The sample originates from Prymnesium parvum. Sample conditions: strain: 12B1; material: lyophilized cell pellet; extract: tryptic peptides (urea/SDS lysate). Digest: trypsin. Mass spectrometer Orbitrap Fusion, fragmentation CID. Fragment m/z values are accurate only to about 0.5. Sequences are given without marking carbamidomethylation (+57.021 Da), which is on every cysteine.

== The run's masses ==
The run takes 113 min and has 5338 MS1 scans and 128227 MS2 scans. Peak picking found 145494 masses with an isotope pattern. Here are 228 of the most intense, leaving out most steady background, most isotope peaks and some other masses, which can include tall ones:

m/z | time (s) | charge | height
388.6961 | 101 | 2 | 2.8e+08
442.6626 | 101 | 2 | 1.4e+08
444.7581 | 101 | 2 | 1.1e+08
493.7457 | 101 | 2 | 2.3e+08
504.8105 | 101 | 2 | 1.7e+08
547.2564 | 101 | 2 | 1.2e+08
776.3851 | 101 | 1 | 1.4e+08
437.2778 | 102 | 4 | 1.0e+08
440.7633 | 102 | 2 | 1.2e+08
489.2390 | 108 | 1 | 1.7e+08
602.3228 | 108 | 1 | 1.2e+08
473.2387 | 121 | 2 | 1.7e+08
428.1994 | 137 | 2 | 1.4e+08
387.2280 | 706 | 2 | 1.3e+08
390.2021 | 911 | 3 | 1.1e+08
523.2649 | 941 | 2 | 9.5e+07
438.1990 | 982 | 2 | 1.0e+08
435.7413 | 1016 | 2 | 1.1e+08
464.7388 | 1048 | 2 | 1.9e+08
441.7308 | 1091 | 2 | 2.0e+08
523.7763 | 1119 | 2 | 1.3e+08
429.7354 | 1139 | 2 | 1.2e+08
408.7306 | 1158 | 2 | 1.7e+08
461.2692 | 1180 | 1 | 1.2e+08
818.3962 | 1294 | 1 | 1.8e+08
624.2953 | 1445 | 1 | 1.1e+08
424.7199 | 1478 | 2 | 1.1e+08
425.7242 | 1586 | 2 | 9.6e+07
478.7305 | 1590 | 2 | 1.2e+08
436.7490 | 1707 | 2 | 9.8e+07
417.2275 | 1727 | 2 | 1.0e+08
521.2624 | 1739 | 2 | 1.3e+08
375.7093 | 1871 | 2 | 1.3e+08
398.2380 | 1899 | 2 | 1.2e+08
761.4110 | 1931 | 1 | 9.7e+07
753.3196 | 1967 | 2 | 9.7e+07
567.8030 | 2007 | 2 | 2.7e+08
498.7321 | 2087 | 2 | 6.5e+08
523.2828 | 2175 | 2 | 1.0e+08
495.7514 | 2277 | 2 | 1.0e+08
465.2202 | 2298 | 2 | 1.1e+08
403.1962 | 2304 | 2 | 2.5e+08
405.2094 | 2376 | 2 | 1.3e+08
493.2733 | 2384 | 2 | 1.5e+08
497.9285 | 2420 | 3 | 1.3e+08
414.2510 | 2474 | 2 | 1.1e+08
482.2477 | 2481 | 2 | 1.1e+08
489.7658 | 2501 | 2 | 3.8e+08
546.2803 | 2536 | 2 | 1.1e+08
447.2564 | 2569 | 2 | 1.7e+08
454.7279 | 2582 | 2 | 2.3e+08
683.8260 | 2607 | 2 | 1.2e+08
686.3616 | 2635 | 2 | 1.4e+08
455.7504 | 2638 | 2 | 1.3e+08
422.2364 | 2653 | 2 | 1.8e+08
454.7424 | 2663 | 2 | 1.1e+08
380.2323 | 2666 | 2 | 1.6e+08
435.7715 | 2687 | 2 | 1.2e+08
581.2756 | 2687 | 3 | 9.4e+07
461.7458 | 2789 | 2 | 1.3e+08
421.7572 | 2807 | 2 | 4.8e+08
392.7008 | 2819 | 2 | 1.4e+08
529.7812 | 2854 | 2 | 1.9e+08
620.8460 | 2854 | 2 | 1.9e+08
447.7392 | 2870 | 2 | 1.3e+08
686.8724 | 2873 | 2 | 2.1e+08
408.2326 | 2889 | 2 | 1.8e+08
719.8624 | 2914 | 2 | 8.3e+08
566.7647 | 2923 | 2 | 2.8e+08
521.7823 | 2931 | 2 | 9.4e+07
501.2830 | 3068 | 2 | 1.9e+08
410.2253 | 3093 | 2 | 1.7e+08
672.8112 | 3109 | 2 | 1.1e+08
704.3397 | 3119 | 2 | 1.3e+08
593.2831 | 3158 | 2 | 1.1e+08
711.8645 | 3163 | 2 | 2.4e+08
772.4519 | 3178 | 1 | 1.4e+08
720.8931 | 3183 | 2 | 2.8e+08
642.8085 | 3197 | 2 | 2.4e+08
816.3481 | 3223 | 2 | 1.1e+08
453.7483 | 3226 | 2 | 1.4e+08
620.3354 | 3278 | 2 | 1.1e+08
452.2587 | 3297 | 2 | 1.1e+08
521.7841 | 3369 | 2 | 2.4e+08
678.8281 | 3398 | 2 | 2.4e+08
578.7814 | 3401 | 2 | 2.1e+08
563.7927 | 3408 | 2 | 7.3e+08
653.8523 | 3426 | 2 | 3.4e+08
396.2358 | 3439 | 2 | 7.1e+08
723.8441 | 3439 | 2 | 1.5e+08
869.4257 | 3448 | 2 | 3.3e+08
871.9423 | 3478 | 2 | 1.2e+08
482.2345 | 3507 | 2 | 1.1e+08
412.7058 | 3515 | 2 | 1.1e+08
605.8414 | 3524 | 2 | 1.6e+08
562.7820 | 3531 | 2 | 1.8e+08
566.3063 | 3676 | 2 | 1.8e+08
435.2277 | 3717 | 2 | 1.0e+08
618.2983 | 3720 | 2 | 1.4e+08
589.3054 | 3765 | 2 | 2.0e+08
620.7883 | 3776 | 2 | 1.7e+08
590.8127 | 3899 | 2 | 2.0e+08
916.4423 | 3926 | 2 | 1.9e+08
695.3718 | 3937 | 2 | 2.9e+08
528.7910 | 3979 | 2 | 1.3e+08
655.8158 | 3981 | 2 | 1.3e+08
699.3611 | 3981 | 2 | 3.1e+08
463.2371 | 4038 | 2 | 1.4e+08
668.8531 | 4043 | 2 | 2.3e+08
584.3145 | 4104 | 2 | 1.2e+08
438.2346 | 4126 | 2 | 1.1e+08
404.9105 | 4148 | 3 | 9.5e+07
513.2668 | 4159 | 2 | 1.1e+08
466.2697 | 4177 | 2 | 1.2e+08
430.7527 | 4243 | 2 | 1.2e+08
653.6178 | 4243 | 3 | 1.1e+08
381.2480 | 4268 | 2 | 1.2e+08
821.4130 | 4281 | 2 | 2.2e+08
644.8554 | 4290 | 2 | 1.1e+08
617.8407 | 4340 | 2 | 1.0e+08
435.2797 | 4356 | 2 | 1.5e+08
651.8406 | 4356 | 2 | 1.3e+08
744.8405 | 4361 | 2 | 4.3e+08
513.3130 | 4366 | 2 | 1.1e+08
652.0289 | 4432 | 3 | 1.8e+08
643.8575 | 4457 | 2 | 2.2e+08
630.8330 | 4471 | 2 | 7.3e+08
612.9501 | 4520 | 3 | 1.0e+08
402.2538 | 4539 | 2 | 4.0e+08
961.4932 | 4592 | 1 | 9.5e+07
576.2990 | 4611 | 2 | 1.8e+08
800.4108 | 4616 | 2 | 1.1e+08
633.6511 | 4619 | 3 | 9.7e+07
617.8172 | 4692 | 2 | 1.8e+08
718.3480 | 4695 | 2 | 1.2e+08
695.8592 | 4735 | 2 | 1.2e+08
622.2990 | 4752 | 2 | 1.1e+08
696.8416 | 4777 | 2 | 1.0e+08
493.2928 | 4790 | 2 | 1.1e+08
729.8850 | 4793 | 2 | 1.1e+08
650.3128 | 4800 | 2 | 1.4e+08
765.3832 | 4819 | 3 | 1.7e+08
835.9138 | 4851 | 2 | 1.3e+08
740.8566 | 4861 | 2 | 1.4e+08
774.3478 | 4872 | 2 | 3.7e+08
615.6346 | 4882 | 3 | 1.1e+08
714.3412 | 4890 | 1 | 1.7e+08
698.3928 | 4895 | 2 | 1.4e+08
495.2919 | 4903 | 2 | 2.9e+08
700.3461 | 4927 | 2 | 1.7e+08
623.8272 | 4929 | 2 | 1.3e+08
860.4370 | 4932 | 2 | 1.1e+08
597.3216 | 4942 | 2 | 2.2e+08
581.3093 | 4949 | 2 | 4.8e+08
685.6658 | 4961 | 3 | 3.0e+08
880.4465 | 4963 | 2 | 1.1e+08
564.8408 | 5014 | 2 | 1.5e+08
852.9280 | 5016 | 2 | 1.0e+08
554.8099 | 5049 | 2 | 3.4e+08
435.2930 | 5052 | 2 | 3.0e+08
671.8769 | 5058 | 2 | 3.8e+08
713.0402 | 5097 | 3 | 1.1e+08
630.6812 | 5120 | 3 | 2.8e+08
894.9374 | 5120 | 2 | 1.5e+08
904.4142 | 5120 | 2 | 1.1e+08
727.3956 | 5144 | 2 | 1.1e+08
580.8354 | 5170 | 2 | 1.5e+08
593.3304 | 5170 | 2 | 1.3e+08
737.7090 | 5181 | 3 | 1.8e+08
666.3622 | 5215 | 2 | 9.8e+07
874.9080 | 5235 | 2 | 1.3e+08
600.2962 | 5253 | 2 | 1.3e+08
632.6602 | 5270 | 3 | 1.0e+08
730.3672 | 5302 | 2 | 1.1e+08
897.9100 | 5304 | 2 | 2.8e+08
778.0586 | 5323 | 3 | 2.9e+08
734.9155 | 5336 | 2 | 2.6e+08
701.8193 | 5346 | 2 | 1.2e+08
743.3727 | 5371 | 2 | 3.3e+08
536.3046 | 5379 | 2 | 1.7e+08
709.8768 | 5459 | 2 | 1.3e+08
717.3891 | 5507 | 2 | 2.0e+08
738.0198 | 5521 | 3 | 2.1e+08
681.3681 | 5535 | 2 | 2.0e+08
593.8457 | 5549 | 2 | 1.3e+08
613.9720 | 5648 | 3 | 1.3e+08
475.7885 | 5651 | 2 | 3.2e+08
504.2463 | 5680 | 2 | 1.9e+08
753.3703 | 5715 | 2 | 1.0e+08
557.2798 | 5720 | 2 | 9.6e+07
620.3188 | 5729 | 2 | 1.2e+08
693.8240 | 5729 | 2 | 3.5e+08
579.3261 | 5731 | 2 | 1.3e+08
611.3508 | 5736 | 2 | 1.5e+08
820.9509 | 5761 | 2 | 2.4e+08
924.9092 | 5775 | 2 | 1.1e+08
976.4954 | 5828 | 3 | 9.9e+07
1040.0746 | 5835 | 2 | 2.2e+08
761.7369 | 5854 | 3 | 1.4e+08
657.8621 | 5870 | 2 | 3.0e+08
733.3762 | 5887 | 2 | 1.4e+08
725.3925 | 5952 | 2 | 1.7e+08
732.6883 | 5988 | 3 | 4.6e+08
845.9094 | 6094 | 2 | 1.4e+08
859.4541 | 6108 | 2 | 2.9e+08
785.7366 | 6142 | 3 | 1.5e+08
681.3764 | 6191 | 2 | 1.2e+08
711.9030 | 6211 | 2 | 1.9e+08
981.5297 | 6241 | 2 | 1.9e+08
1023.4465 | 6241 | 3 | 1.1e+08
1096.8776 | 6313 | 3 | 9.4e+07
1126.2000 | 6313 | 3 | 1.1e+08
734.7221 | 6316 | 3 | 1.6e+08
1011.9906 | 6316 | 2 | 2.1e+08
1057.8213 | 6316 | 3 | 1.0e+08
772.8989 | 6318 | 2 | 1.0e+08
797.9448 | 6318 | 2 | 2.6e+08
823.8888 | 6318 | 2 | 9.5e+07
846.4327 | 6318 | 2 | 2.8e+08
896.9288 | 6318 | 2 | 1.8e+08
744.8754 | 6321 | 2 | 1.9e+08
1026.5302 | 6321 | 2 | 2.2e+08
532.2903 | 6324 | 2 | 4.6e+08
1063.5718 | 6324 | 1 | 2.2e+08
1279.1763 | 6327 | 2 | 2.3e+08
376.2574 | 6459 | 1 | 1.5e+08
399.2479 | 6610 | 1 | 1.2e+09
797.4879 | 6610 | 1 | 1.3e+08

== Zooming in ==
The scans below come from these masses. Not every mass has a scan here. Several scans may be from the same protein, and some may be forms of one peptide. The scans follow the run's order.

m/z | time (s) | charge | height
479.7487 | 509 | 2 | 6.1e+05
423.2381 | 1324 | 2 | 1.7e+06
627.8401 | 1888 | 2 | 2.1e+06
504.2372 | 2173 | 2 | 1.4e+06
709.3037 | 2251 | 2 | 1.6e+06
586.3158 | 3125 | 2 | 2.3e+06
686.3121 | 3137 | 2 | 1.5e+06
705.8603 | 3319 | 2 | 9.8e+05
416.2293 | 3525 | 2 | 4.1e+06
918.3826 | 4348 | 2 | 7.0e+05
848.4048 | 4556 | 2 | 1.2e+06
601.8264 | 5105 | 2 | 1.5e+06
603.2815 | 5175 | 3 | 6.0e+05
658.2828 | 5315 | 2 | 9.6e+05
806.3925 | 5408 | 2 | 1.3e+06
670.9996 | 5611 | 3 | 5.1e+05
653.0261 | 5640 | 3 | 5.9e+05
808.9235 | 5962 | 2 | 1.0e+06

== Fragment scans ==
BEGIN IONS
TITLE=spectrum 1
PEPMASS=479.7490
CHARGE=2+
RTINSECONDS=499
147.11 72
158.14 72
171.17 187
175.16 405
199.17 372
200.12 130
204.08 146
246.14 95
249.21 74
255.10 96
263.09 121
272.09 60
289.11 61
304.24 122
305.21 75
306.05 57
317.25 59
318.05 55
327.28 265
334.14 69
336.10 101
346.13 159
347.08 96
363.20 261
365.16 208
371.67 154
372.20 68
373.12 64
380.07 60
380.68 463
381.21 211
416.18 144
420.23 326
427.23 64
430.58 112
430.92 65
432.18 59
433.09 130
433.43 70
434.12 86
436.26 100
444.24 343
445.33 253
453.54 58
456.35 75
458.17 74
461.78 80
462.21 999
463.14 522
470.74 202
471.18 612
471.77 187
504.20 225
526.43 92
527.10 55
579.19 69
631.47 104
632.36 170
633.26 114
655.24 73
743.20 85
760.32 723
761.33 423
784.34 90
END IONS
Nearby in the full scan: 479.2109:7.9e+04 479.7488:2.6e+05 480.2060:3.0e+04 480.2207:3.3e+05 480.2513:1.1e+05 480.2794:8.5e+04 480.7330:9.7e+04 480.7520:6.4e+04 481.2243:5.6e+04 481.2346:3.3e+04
Proposed peptide: VVQQAEER, 99%
Fragment matches:
- 158.14: y1-NH3
- 171.17: a2
- 175.16: y1
- 199.17: b2
- 304.24: y2
- 327.28: b3
- 380.68: y6^2+
- 416.18: y3-NH3
- 433.09: y3
- 471.18: precursor-H2O^2+
- 504.20: y4
- 526.43: b5
- 632.36: y5
- 655.24: b6
- 760.32: y6
- 761.33: y6 13C
- 784.34: b7

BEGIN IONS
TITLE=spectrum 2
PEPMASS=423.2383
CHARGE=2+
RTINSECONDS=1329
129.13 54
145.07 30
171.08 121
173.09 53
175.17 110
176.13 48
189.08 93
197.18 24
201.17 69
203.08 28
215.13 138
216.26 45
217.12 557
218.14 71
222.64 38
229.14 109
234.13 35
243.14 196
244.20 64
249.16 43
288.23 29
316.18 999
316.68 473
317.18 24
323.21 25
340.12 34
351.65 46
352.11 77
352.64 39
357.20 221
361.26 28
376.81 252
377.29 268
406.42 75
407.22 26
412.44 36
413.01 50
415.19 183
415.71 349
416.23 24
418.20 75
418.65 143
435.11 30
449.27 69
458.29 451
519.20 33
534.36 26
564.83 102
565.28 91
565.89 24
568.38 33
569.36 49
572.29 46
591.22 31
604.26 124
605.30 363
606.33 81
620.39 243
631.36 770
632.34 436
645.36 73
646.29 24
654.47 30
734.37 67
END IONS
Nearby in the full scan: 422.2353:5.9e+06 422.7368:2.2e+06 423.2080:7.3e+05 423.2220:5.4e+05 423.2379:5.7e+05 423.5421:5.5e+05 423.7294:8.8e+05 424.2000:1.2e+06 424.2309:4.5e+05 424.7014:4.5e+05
Proposed peptide: not identified

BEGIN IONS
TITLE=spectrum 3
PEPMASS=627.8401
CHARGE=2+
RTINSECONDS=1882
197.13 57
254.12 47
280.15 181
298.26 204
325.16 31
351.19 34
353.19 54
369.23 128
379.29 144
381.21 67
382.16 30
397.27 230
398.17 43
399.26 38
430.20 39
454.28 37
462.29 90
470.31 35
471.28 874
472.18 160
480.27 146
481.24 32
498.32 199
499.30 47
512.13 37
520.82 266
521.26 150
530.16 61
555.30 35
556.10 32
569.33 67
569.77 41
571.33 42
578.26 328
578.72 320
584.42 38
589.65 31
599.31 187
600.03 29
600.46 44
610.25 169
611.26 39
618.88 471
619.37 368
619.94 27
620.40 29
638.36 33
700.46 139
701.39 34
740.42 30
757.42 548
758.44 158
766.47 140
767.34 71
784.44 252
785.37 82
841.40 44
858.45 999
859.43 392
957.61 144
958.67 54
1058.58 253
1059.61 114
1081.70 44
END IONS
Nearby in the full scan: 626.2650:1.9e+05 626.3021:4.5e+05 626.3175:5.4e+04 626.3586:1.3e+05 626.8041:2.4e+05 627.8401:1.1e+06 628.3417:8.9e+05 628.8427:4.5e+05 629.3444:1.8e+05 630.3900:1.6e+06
Proposed peptide: unknown

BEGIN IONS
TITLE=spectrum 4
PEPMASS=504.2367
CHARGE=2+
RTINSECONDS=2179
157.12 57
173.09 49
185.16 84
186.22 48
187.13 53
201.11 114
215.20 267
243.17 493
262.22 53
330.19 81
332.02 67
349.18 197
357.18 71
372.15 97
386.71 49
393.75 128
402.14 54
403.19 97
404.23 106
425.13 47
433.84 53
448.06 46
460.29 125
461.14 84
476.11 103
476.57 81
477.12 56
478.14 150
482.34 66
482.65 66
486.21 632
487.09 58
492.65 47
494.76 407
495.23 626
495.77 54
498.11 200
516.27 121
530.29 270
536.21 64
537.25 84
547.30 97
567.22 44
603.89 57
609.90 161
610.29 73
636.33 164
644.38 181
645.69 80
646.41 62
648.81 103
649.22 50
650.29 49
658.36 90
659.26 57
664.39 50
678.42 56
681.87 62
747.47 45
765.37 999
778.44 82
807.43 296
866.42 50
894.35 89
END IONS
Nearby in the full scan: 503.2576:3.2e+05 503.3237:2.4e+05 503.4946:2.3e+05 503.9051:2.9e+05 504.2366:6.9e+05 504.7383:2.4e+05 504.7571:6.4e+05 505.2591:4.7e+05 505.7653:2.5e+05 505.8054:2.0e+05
Proposed peptide: LEEMGVSDK, 99%
Fragment matches:
- 215.20: a2
- 243.17: b2
- 262.22: y2
- 349.18: y3
- 372.15: b3
- 495.23: precursor-H2O^2+
- 636.33: y6
- 765.37: y7
- 894.35: y8

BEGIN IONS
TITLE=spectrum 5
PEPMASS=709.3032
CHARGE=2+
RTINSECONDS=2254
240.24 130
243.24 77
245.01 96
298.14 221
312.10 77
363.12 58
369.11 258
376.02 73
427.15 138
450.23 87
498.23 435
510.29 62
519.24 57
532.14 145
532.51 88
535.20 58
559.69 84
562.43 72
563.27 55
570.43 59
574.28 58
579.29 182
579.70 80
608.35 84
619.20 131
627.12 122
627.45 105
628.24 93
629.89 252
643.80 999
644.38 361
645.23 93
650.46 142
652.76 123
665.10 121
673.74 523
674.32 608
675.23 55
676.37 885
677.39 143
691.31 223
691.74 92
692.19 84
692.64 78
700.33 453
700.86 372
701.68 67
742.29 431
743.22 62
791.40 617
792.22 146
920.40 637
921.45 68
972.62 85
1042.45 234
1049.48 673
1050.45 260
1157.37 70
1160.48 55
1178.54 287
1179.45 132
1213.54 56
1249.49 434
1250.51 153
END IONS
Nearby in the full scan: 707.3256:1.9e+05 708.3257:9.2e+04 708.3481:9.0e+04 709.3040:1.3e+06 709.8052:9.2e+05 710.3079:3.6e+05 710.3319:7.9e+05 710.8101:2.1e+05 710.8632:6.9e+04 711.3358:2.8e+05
Proposed peptide: APAEEEDGSRDEL, 99%
Fragment matches:
- 240.24: b3
- 243.24: y2-H2O
- 369.11: b4
- 498.23: b5
- 532.14: y4
- 579.29: b11^2+
- 619.20: y5
- 627.12: b6
- 643.80: b12^2+
- 673.74: y12^2+
- 676.37: y6
- 677.39: y6 13C
- 700.33: precursor-H2O^2+
- 742.29: b7
- 743.22: b7 13C
- 791.40: y7
- 792.22: y7 13C
- 920.40: y8
- 921.45: y8 13C
- 1042.45: b10
- 1049.48: y9
- 1050.45: y9 13C
- 1157.37: b11
- 1160.48: y10-H2O
- 1178.54: y10
- 1179.45: y10 13C
- 1249.49: y11
- 1250.51: y11 13C

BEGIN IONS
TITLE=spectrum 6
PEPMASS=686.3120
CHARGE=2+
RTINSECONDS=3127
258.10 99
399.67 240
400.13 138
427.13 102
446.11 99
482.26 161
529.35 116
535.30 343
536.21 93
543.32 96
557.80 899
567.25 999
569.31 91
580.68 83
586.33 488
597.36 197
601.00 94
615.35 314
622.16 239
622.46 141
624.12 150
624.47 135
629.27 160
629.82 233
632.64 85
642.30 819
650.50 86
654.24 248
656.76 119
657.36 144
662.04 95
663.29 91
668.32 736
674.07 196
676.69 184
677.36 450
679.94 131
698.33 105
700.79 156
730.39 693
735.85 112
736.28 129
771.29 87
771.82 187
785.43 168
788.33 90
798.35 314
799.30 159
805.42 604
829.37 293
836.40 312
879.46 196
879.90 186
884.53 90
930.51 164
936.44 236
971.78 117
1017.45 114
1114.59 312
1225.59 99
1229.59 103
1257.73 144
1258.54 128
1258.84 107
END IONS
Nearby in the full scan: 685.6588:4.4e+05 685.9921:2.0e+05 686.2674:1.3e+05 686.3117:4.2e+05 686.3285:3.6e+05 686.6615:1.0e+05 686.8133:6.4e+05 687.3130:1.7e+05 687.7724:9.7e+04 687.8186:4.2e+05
Proposed peptide: AADPSTVYPCYK, 99%
Fragment matches:
- 258.10: b3
- 543.32: b6
- 557.80: y9^2+
- 567.25: y4
- 615.35: y10^2+
- 642.30: b7
- 677.36: precursor-H2O^2+
- 730.39: y5
- 805.42: b8
- 829.37: y6
- 884.53: b9-H2O
- 930.51: y7
- 1017.45: y8
- 1114.59: y9
- 1225.59: b11
- 1229.59: y10

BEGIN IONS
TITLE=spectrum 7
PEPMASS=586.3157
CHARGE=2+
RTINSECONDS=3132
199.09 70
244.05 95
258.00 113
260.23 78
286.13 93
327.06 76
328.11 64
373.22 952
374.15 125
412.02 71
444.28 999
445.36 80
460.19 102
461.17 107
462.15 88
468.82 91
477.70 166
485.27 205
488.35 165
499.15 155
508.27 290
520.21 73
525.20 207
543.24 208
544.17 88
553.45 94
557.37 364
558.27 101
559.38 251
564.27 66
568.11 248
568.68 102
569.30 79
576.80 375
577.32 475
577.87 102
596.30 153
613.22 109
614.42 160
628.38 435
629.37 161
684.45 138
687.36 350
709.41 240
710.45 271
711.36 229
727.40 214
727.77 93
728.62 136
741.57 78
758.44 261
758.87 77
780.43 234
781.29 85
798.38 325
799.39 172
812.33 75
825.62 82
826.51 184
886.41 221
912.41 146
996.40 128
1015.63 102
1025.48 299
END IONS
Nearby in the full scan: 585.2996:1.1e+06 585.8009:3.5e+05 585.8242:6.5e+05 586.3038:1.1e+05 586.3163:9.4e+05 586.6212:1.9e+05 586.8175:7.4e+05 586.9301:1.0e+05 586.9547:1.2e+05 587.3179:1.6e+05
Proposed peptide: GVEQAQADLIK, 99%
Fragment matches:
- 260.23: y2
- 286.13: b3
- 373.22: y3
- 374.15: y3 13C
- 485.27: b5
- 488.35: y4
- 508.27: y9^2+
- 559.38: y5
- 577.32: precursor-H2O^2+
- 596.30: b6-NH3
- 613.22: b6
- 684.45: b7
- 687.36: y6
- 758.44: y7
- 886.41: y8
- 912.41: b9
- 1015.63: y9
- 1025.48: b10

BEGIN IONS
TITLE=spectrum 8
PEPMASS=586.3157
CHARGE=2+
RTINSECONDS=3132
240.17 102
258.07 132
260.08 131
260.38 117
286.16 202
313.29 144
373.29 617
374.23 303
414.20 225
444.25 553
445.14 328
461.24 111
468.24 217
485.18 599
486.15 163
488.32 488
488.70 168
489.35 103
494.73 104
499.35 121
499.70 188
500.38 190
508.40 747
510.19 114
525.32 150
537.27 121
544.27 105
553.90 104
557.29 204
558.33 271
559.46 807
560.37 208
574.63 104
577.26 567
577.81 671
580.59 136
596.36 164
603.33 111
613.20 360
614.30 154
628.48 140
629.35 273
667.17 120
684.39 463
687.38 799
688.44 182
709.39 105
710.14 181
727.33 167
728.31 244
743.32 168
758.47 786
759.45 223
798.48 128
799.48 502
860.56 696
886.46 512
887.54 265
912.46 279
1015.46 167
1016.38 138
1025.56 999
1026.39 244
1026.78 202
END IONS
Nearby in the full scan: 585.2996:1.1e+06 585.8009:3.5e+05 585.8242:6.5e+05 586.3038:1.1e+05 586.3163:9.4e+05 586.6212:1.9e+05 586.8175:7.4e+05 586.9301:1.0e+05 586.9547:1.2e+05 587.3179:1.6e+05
Same precursor as scan 7 and at about the same time. Shared peaks include that scan's y3, y4, y5, y6, y7, y8, y9 and y9^2+.
Proposed peptide: GVEQAQADLIK, 99%
Fragment matches:
- 258.07: a3
- 260.08: y2
- 286.16: b3
- 373.29: y3
- 414.20: b4
- 444.25: y8^2+
- 468.24: b5-NH3
- 485.18: b5
- 486.15: b5 13C
- 488.32: y4
- 508.40: y9^2+
- 559.46: y5
- 560.37: y5 13C
- 577.81: precursor-H2O^2+
- 596.36: b6-NH3
- 613.20: b6
- 614.30: b6 13C
- 684.39: b7
- 687.38: y6
- 688.44: y6 13C
- 758.47: y7
- 759.45: y7 13C
- 799.48: b8
- 886.46: y8
- 887.54: y8 13C
- 912.46: b9
- 1015.46: y9
- 1016.38: y9 13C
- 1025.56: b10
- 1026.39: b10 13C

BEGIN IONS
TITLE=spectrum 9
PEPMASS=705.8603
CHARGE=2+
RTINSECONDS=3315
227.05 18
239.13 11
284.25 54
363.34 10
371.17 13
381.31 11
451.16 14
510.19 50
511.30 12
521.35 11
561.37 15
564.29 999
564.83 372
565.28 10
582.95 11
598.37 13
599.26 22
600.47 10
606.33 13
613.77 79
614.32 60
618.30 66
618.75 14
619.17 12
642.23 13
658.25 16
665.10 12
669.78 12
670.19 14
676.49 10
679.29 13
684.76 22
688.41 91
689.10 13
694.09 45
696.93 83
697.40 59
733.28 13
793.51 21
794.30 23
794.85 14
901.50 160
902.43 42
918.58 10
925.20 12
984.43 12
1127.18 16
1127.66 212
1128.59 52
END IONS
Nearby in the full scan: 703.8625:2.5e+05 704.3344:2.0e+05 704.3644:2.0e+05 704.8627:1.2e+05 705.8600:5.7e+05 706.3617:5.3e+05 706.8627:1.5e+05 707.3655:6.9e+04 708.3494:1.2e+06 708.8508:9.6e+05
Proposed peptide: ALVPEPADPSATSR, 99%
Fragment matches:
- 284.25: b3
- 510.19: b5
- 511.30: b5 13C
- 564.29: y11^2+
- 613.77: y12^2+
- 618.30: y6
- 696.93: precursor-H2O^2+
- 793.51: b8
- 901.50: y9
- 902.43: y9 13C
- 1127.66: y11
- 1128.59: y11 13C

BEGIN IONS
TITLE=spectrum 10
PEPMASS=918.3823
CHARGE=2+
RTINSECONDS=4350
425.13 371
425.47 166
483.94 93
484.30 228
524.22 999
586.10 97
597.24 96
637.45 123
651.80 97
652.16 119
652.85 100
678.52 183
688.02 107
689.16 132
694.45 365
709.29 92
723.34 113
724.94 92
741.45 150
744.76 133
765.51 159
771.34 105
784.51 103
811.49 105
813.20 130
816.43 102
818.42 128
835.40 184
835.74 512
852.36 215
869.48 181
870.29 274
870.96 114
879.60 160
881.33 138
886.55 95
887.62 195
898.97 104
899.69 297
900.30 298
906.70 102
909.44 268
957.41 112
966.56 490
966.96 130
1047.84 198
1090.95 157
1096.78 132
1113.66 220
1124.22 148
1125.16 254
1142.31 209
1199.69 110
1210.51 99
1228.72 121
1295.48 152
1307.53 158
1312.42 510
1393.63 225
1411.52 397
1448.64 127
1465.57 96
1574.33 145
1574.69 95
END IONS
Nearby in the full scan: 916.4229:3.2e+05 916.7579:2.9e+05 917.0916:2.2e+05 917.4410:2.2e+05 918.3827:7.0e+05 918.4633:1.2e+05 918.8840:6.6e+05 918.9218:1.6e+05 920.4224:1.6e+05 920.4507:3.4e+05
Proposed peptide: GCCTEDFSNAGIVYSR, 99%
Fragment matches:
- 425.13: y3
- 483.94: y9^2+
- 524.22: y4
- 637.45: y5
- 694.45: y6
- 723.34: b6
- 765.51: y7
- 852.36: b7-H2O
- 870.29: b7
- 879.60: y8
- 909.44: precursor-H2O^2+
- 957.41: b8
- 966.56: y9
- 1113.66: y10
- 1142.31: b10
- 1228.72: y11
- 1295.48: b12-NH3
- 1312.42: b12
- 1393.63: b13-H2O
- 1411.52: b13
- 1574.69: b14

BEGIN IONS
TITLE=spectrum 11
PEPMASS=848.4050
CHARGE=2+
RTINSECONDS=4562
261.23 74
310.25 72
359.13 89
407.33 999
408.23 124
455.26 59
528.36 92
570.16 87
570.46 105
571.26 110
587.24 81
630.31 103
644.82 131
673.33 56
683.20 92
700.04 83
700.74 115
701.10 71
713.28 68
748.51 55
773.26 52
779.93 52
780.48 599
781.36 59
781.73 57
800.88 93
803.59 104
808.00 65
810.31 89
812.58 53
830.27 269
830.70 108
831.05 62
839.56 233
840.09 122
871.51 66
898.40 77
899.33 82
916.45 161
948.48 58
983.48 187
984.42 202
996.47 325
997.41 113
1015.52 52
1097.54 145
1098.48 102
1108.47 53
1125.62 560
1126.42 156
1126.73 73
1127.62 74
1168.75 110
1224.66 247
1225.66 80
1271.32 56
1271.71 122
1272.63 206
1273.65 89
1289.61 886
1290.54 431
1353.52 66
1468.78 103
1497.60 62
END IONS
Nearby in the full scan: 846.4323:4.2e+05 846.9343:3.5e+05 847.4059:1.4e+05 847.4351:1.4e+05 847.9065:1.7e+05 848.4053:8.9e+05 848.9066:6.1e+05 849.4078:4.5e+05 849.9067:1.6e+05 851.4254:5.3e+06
Proposed peptide: INDEVESEPLYPYK, 99%
Fragment matches:
- 310.25: y2
- 407.33: y3
- 408.23: y3 13C
- 570.46: y4
- 571.26: b5
- 683.20: b6-NH3 or y5
- 780.48: y6
- 781.36: y6 13C
- 839.56: precursor-H2O^2+
- 898.40: b8-H2O
- 899.33: b8-NH3
- 916.45: b8
- 996.47: y8
- 997.41: y8 13C
- 1125.62: y9
- 1126.42: y9 13C
- 1224.66: y10
- 1225.66: y10 13C
- 1271.71: b11-H2O
- 1272.63: b11-NH3
- 1273.65: b11-NH3 13C
- 1289.61: b11
- 1290.54: b11 13C
- 1353.52: y11
- 1468.78: y12

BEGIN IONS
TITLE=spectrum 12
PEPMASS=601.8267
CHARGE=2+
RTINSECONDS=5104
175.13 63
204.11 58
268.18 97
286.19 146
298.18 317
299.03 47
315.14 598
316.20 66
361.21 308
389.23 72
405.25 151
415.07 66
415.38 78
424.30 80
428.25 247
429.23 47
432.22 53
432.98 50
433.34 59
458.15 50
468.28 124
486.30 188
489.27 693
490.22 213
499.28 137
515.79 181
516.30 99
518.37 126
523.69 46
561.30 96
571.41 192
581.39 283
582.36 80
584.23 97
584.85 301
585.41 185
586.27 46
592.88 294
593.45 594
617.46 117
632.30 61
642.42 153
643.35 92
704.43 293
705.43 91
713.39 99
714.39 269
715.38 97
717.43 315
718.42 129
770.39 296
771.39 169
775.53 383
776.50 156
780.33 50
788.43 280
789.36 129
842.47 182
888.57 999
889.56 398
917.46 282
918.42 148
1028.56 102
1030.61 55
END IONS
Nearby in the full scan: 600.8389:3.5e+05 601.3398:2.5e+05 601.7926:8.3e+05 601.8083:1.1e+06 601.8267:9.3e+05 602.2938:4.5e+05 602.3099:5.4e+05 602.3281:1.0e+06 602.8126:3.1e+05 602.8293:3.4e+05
Proposed peptide: WQLASVETIR, 99%
Fragment matches:
- 175.13: y1
- 298.18: b2-NH3
- 315.14: b2
- 389.23: y3
- 428.25: b3
- 429.23: b3 13C
- 499.28: b4
- 518.37: y4
- 592.88: precursor-H2O^2+
- 617.46: y5
- 704.43: y6
- 705.43: y6 13C
- 775.53: y7
- 776.50: y7 13C
- 888.57: y8
- 889.56: y8 13C
- 1028.56: b9

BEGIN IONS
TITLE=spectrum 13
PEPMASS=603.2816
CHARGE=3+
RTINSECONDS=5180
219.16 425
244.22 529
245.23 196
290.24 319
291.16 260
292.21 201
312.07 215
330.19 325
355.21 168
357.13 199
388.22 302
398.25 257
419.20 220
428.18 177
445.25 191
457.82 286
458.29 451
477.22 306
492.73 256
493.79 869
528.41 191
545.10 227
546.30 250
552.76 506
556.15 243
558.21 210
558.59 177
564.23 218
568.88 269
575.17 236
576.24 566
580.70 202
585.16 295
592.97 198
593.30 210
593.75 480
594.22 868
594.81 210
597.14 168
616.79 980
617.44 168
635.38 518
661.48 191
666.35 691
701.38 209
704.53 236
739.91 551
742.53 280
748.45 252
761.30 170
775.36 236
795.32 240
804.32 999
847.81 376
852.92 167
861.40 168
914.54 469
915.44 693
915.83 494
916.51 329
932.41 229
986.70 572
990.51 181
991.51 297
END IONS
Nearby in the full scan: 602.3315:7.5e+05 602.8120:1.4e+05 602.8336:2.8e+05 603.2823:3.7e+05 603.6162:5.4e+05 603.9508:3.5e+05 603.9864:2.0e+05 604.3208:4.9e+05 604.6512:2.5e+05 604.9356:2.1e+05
Proposed peptide: LSEFVGAGDALFHECR, 99%
Fragment matches:
- 312.07: b3-H2O
- 330.19: b3
- 477.22: b4
- 493.79: y13^3+
- 552.76: y9^2+
- 558.21: b5-H2O
- 576.24: b5
- 616.79: y11^2+
- 666.35: y12^2+
- 704.53: b7
- 739.91: y13^2+
- 748.45: y5
- 761.30: b8
- 804.32: y14^2+
- 847.81: y15^2+
- 861.40: y6
- 932.41: y7

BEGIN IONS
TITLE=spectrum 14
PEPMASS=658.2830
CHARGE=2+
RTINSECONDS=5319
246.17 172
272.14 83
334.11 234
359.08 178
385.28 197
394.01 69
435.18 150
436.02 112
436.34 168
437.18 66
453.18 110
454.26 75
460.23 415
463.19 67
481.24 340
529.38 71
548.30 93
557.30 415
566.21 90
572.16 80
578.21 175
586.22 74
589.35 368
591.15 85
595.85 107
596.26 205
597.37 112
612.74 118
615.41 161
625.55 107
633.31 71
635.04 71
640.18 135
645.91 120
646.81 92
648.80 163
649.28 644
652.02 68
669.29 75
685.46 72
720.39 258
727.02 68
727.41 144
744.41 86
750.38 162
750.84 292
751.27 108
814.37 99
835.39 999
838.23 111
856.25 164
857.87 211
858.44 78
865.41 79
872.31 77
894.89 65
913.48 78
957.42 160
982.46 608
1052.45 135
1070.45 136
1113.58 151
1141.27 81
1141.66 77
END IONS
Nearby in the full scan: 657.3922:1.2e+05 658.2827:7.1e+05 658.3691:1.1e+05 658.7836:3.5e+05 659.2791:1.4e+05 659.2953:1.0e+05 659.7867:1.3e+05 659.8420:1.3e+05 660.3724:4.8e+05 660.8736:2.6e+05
Proposed peptide: SDMFDMETIAR, 99%
Fragment matches:
- 246.17: y2
- 334.11: b3
- 453.18: a4
- 460.23: y4
- 463.19: b4-H2O
- 481.24: b4
- 557.30: y9^2+
- 578.21: b5-H2O
- 589.35: y5
- 596.26: b5
- 649.28: precursor-H2O^2+
- 720.39: y6
- 727.41: b6
- 835.39: y7
- 838.23: b7-H2O
- 856.25: b7
- 957.42: b8
- 982.46: y8
- 1052.45: b9-H2O
- 1070.45: b9
- 1113.58: y9
- 1141.66: b10

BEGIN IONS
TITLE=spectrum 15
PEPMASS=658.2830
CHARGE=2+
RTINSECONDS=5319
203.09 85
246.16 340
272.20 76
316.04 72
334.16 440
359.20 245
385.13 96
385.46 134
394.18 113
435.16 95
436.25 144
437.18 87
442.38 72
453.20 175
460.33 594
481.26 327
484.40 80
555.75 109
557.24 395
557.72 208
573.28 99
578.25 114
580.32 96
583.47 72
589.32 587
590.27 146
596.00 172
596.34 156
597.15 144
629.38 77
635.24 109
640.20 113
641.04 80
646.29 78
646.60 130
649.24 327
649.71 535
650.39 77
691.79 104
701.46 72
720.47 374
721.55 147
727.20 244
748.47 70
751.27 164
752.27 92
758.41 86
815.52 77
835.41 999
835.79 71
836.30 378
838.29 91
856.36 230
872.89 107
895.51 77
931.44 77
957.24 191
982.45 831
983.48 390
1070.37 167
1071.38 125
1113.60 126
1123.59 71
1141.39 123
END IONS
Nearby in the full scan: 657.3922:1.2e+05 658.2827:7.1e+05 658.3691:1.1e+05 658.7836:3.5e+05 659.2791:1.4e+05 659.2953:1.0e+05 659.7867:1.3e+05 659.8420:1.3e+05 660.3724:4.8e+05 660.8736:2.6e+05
The same precursor as scan 14 and at about the same time. Recurring here: that scan's y2, y4, y5, y6, y7, y8, y9 and y9^2+.
Proposed peptide: SDMFDMETIAR, 99%
Fragment matches:
- 203.09: b2
- 246.16: y2
- 316.04: b3-H2O
- 334.16: b3
- 359.20: y3
- 442.38: y4-H2O
- 453.20: a4
- 460.33: y4
- 481.26: b4
- 557.24: y9^2+
- 578.25: b5-H2O
- 589.32: y5
- 590.27: y5 13C
- 596.34: b5
- 649.71: precursor-H2O^2+
- 720.47: y6
- 721.55: y6 13C
- 727.20: b6
- 835.41: y7
- 838.29: b7-H2O
- 856.36: b7
- 957.24: b8
- 982.45: y8
- 983.48: y8 13C
- 1070.37: b9
- 1071.38: b9 13C
- 1113.60: y9
- 1123.59: b10-H2O
- 1141.39: b10

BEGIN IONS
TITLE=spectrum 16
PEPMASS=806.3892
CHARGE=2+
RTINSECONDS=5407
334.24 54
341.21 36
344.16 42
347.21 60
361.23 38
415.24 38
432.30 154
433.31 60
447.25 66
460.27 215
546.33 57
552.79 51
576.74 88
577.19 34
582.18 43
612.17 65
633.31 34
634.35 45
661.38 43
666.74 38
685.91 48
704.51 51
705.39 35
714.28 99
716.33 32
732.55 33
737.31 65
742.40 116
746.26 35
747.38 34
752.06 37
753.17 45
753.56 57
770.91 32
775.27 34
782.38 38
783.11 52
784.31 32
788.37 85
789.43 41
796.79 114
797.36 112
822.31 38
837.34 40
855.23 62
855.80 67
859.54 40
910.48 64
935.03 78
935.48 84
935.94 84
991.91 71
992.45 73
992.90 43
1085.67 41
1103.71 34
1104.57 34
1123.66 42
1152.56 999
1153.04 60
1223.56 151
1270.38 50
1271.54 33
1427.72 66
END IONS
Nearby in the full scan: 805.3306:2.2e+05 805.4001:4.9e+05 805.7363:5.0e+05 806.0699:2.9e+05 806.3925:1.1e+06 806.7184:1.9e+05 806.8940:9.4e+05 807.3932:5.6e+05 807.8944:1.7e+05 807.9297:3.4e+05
Proposed peptide: ALGFAPSLLCSSCTK, 99%
Fragment matches:
- 361.23: a4
- 432.30: a5
- 460.27: b5
- 576.74: y10^2+
- 582.18: y5
- 685.91: y12^2+
- 714.28: y13^2+
- 742.40: y6
- 797.36: precursor-H2O^2+
- 837.34: y7-H2O
- 1152.56: y10
- 1223.56: y11
- 1427.72: y13

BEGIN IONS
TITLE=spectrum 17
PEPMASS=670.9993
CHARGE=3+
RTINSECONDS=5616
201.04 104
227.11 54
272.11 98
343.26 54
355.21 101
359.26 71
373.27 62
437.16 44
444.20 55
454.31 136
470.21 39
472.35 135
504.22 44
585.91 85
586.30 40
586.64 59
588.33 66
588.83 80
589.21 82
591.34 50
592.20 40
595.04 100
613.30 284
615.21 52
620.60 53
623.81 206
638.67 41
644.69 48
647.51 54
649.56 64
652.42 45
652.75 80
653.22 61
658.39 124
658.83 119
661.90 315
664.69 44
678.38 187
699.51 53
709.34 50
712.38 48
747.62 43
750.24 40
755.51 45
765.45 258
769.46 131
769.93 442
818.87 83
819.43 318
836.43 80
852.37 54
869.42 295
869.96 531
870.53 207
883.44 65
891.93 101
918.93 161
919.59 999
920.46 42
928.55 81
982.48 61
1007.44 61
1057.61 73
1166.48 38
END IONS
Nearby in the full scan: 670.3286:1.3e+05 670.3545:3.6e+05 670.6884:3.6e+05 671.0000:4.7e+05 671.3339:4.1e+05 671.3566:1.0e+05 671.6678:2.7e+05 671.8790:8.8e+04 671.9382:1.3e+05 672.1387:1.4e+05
Proposed peptide: DLPLHAPMEGNASPFSSLK, 90%
Fragment matches:
- 201.04: a2
- 504.22: y10^2+
- 588.33: b11^2+
- 595.04: y17^3+
- 623.81: b12^2+
- 647.51: b6
- 658.39: b13-H2O^2+
- 678.38: y6
- 765.45: y7
- 819.43: y8-NH3
- 836.43: y8
- 891.93: y17^2+
- 1007.44: y10

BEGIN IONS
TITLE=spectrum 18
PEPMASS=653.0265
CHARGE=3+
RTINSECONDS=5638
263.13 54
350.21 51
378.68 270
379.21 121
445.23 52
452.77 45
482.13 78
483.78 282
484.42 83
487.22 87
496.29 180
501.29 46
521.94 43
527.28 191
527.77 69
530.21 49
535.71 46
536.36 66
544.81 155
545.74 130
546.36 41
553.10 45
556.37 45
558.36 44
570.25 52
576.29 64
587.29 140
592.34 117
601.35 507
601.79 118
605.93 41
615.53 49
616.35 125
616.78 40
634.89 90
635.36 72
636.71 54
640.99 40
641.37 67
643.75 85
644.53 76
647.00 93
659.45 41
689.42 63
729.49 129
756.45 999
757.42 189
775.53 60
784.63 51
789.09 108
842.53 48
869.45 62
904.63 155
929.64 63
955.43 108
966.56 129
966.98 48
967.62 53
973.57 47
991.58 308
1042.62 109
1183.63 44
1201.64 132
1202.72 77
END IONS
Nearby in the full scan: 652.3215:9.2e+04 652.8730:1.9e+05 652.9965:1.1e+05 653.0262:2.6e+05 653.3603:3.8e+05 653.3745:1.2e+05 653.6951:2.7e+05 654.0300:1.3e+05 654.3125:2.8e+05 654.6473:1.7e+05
Proposed peptide: VASHPIGLESPLPEELLR, 90%
Fragment matches:
- 378.68: y6^2+
- 452.77: b9^2+
- 483.78: y8^2+
- 487.22: b10-H2O^2+
- 496.29: b10^2+
- 527.28: y9^2+
- 530.21: y4
- 544.81: b11^2+
- 587.29: b6-H2O
- 601.35: b12^2+
- 659.45: y5
- 756.45: y6
- 775.53: b8
- 869.45: y7
- 904.63: b9
- 929.64: y17^2+
- 966.56: y8
- 973.57: b10-H2O
- 991.58: b10
- 1183.63: b12-H2O
- 1201.64: b12
- 1202.72: b12 13C

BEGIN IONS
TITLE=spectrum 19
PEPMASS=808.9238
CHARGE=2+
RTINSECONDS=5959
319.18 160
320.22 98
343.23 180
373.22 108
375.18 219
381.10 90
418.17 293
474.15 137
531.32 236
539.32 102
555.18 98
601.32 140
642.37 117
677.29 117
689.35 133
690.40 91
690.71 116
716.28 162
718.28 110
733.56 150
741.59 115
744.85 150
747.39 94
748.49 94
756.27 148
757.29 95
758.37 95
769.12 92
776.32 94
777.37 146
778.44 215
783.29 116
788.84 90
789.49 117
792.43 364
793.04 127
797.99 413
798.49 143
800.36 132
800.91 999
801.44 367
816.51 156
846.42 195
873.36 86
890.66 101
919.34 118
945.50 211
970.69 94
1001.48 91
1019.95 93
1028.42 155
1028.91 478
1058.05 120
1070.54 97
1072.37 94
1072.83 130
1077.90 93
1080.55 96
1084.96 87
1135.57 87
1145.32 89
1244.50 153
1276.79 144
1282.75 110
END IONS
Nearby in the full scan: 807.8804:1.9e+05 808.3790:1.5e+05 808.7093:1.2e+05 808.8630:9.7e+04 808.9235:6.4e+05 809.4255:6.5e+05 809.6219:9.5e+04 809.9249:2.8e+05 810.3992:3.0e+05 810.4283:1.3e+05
Proposed peptide: unidentified

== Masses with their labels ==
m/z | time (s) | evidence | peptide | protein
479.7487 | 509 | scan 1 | VVQQAEER | Uncharacterized protein (A0AB34IZP8)
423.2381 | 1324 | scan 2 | no label | -
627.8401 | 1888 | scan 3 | no label | -
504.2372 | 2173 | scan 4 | LEEMGVSDK | Calmodulin-lysine N-methyltransferase (A0AB34JSX0)
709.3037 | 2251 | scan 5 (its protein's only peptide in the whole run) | APAEEEDGSRDEL | Saposin B-type domain-containing protein (A0AB34K6R5) (rests on one peptide)
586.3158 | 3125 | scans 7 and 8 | GVEQAQADLIK | Uncharacterized protein (A0AB34IZP8)
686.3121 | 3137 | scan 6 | AADPSTVYPCYK | Uncharacterized protein (A0AB34IQS6)
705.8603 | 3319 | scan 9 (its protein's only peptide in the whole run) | ALVPEPADPSATSR | Uncharacterized protein (A0AB34JU92) (rests on one peptide)
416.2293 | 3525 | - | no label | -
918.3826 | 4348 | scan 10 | GCCTEDFSNAGIVYSR | Selenoprotein F (A0AB34JGZ4)
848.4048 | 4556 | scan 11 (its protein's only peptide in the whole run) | INDEVESEPLYPYK | Uncharacterized protein (A0AB34IQM9) (rests on one peptide)
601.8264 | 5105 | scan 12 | WQLASVETIR | Calmodulin-lysine N-methyltransferase (A0AB34JSX0)
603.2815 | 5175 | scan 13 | LSEFVGAGDALFHECR | Selenoprotein F (A0AB34JGZ4)
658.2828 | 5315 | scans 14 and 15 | SDMFDMETIAR | Calmodulin-lysine N-methyltransferase (A0AB34JSX0)
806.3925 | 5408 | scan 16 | ALGFAPSLLCSSCTK | Selenoprotein F (A0AB34JGZ4)
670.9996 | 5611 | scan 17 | DLPLHAPMEGNASPFSSLK | AB hydrolase-1 domain-containing protein (A0AB34JRC2)
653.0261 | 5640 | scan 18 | VASHPIGLESPLPEELLR | AB hydrolase-1 domain-containing protein (A0AB34JRC2)
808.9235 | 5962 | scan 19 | no label | -

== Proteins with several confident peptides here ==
- Scans 1, 7 and 8: 2 peptides of Uncharacterized protein (AB1Y20_006898, A0AB34IZP8). These scans cover residues 108-115 and 384-394 of its 518 residues.
- Scans 4, 12, 14 and 15: 3 peptides of Calmodulin-lysine N-methyltransferase (AB1Y20_019647, A0AB34JSX0). These scans cover residues 79-87, 104-113 and 237-247 of its 307 residues.
- Scans 10, 13 and 16: 3 peptides of Selenoprotein F (AB1Y20_023693, A0AB34JGZ4). These scans cover residues 25-71 of its 120 residues.
- Scans 17 and 18: 2 peptides of AB hydrolase-1 domain-containing protein (AB1Y20_018301, A0AB34JRC2). These scans cover residues 99-116 and 288-306 of its 683 residues.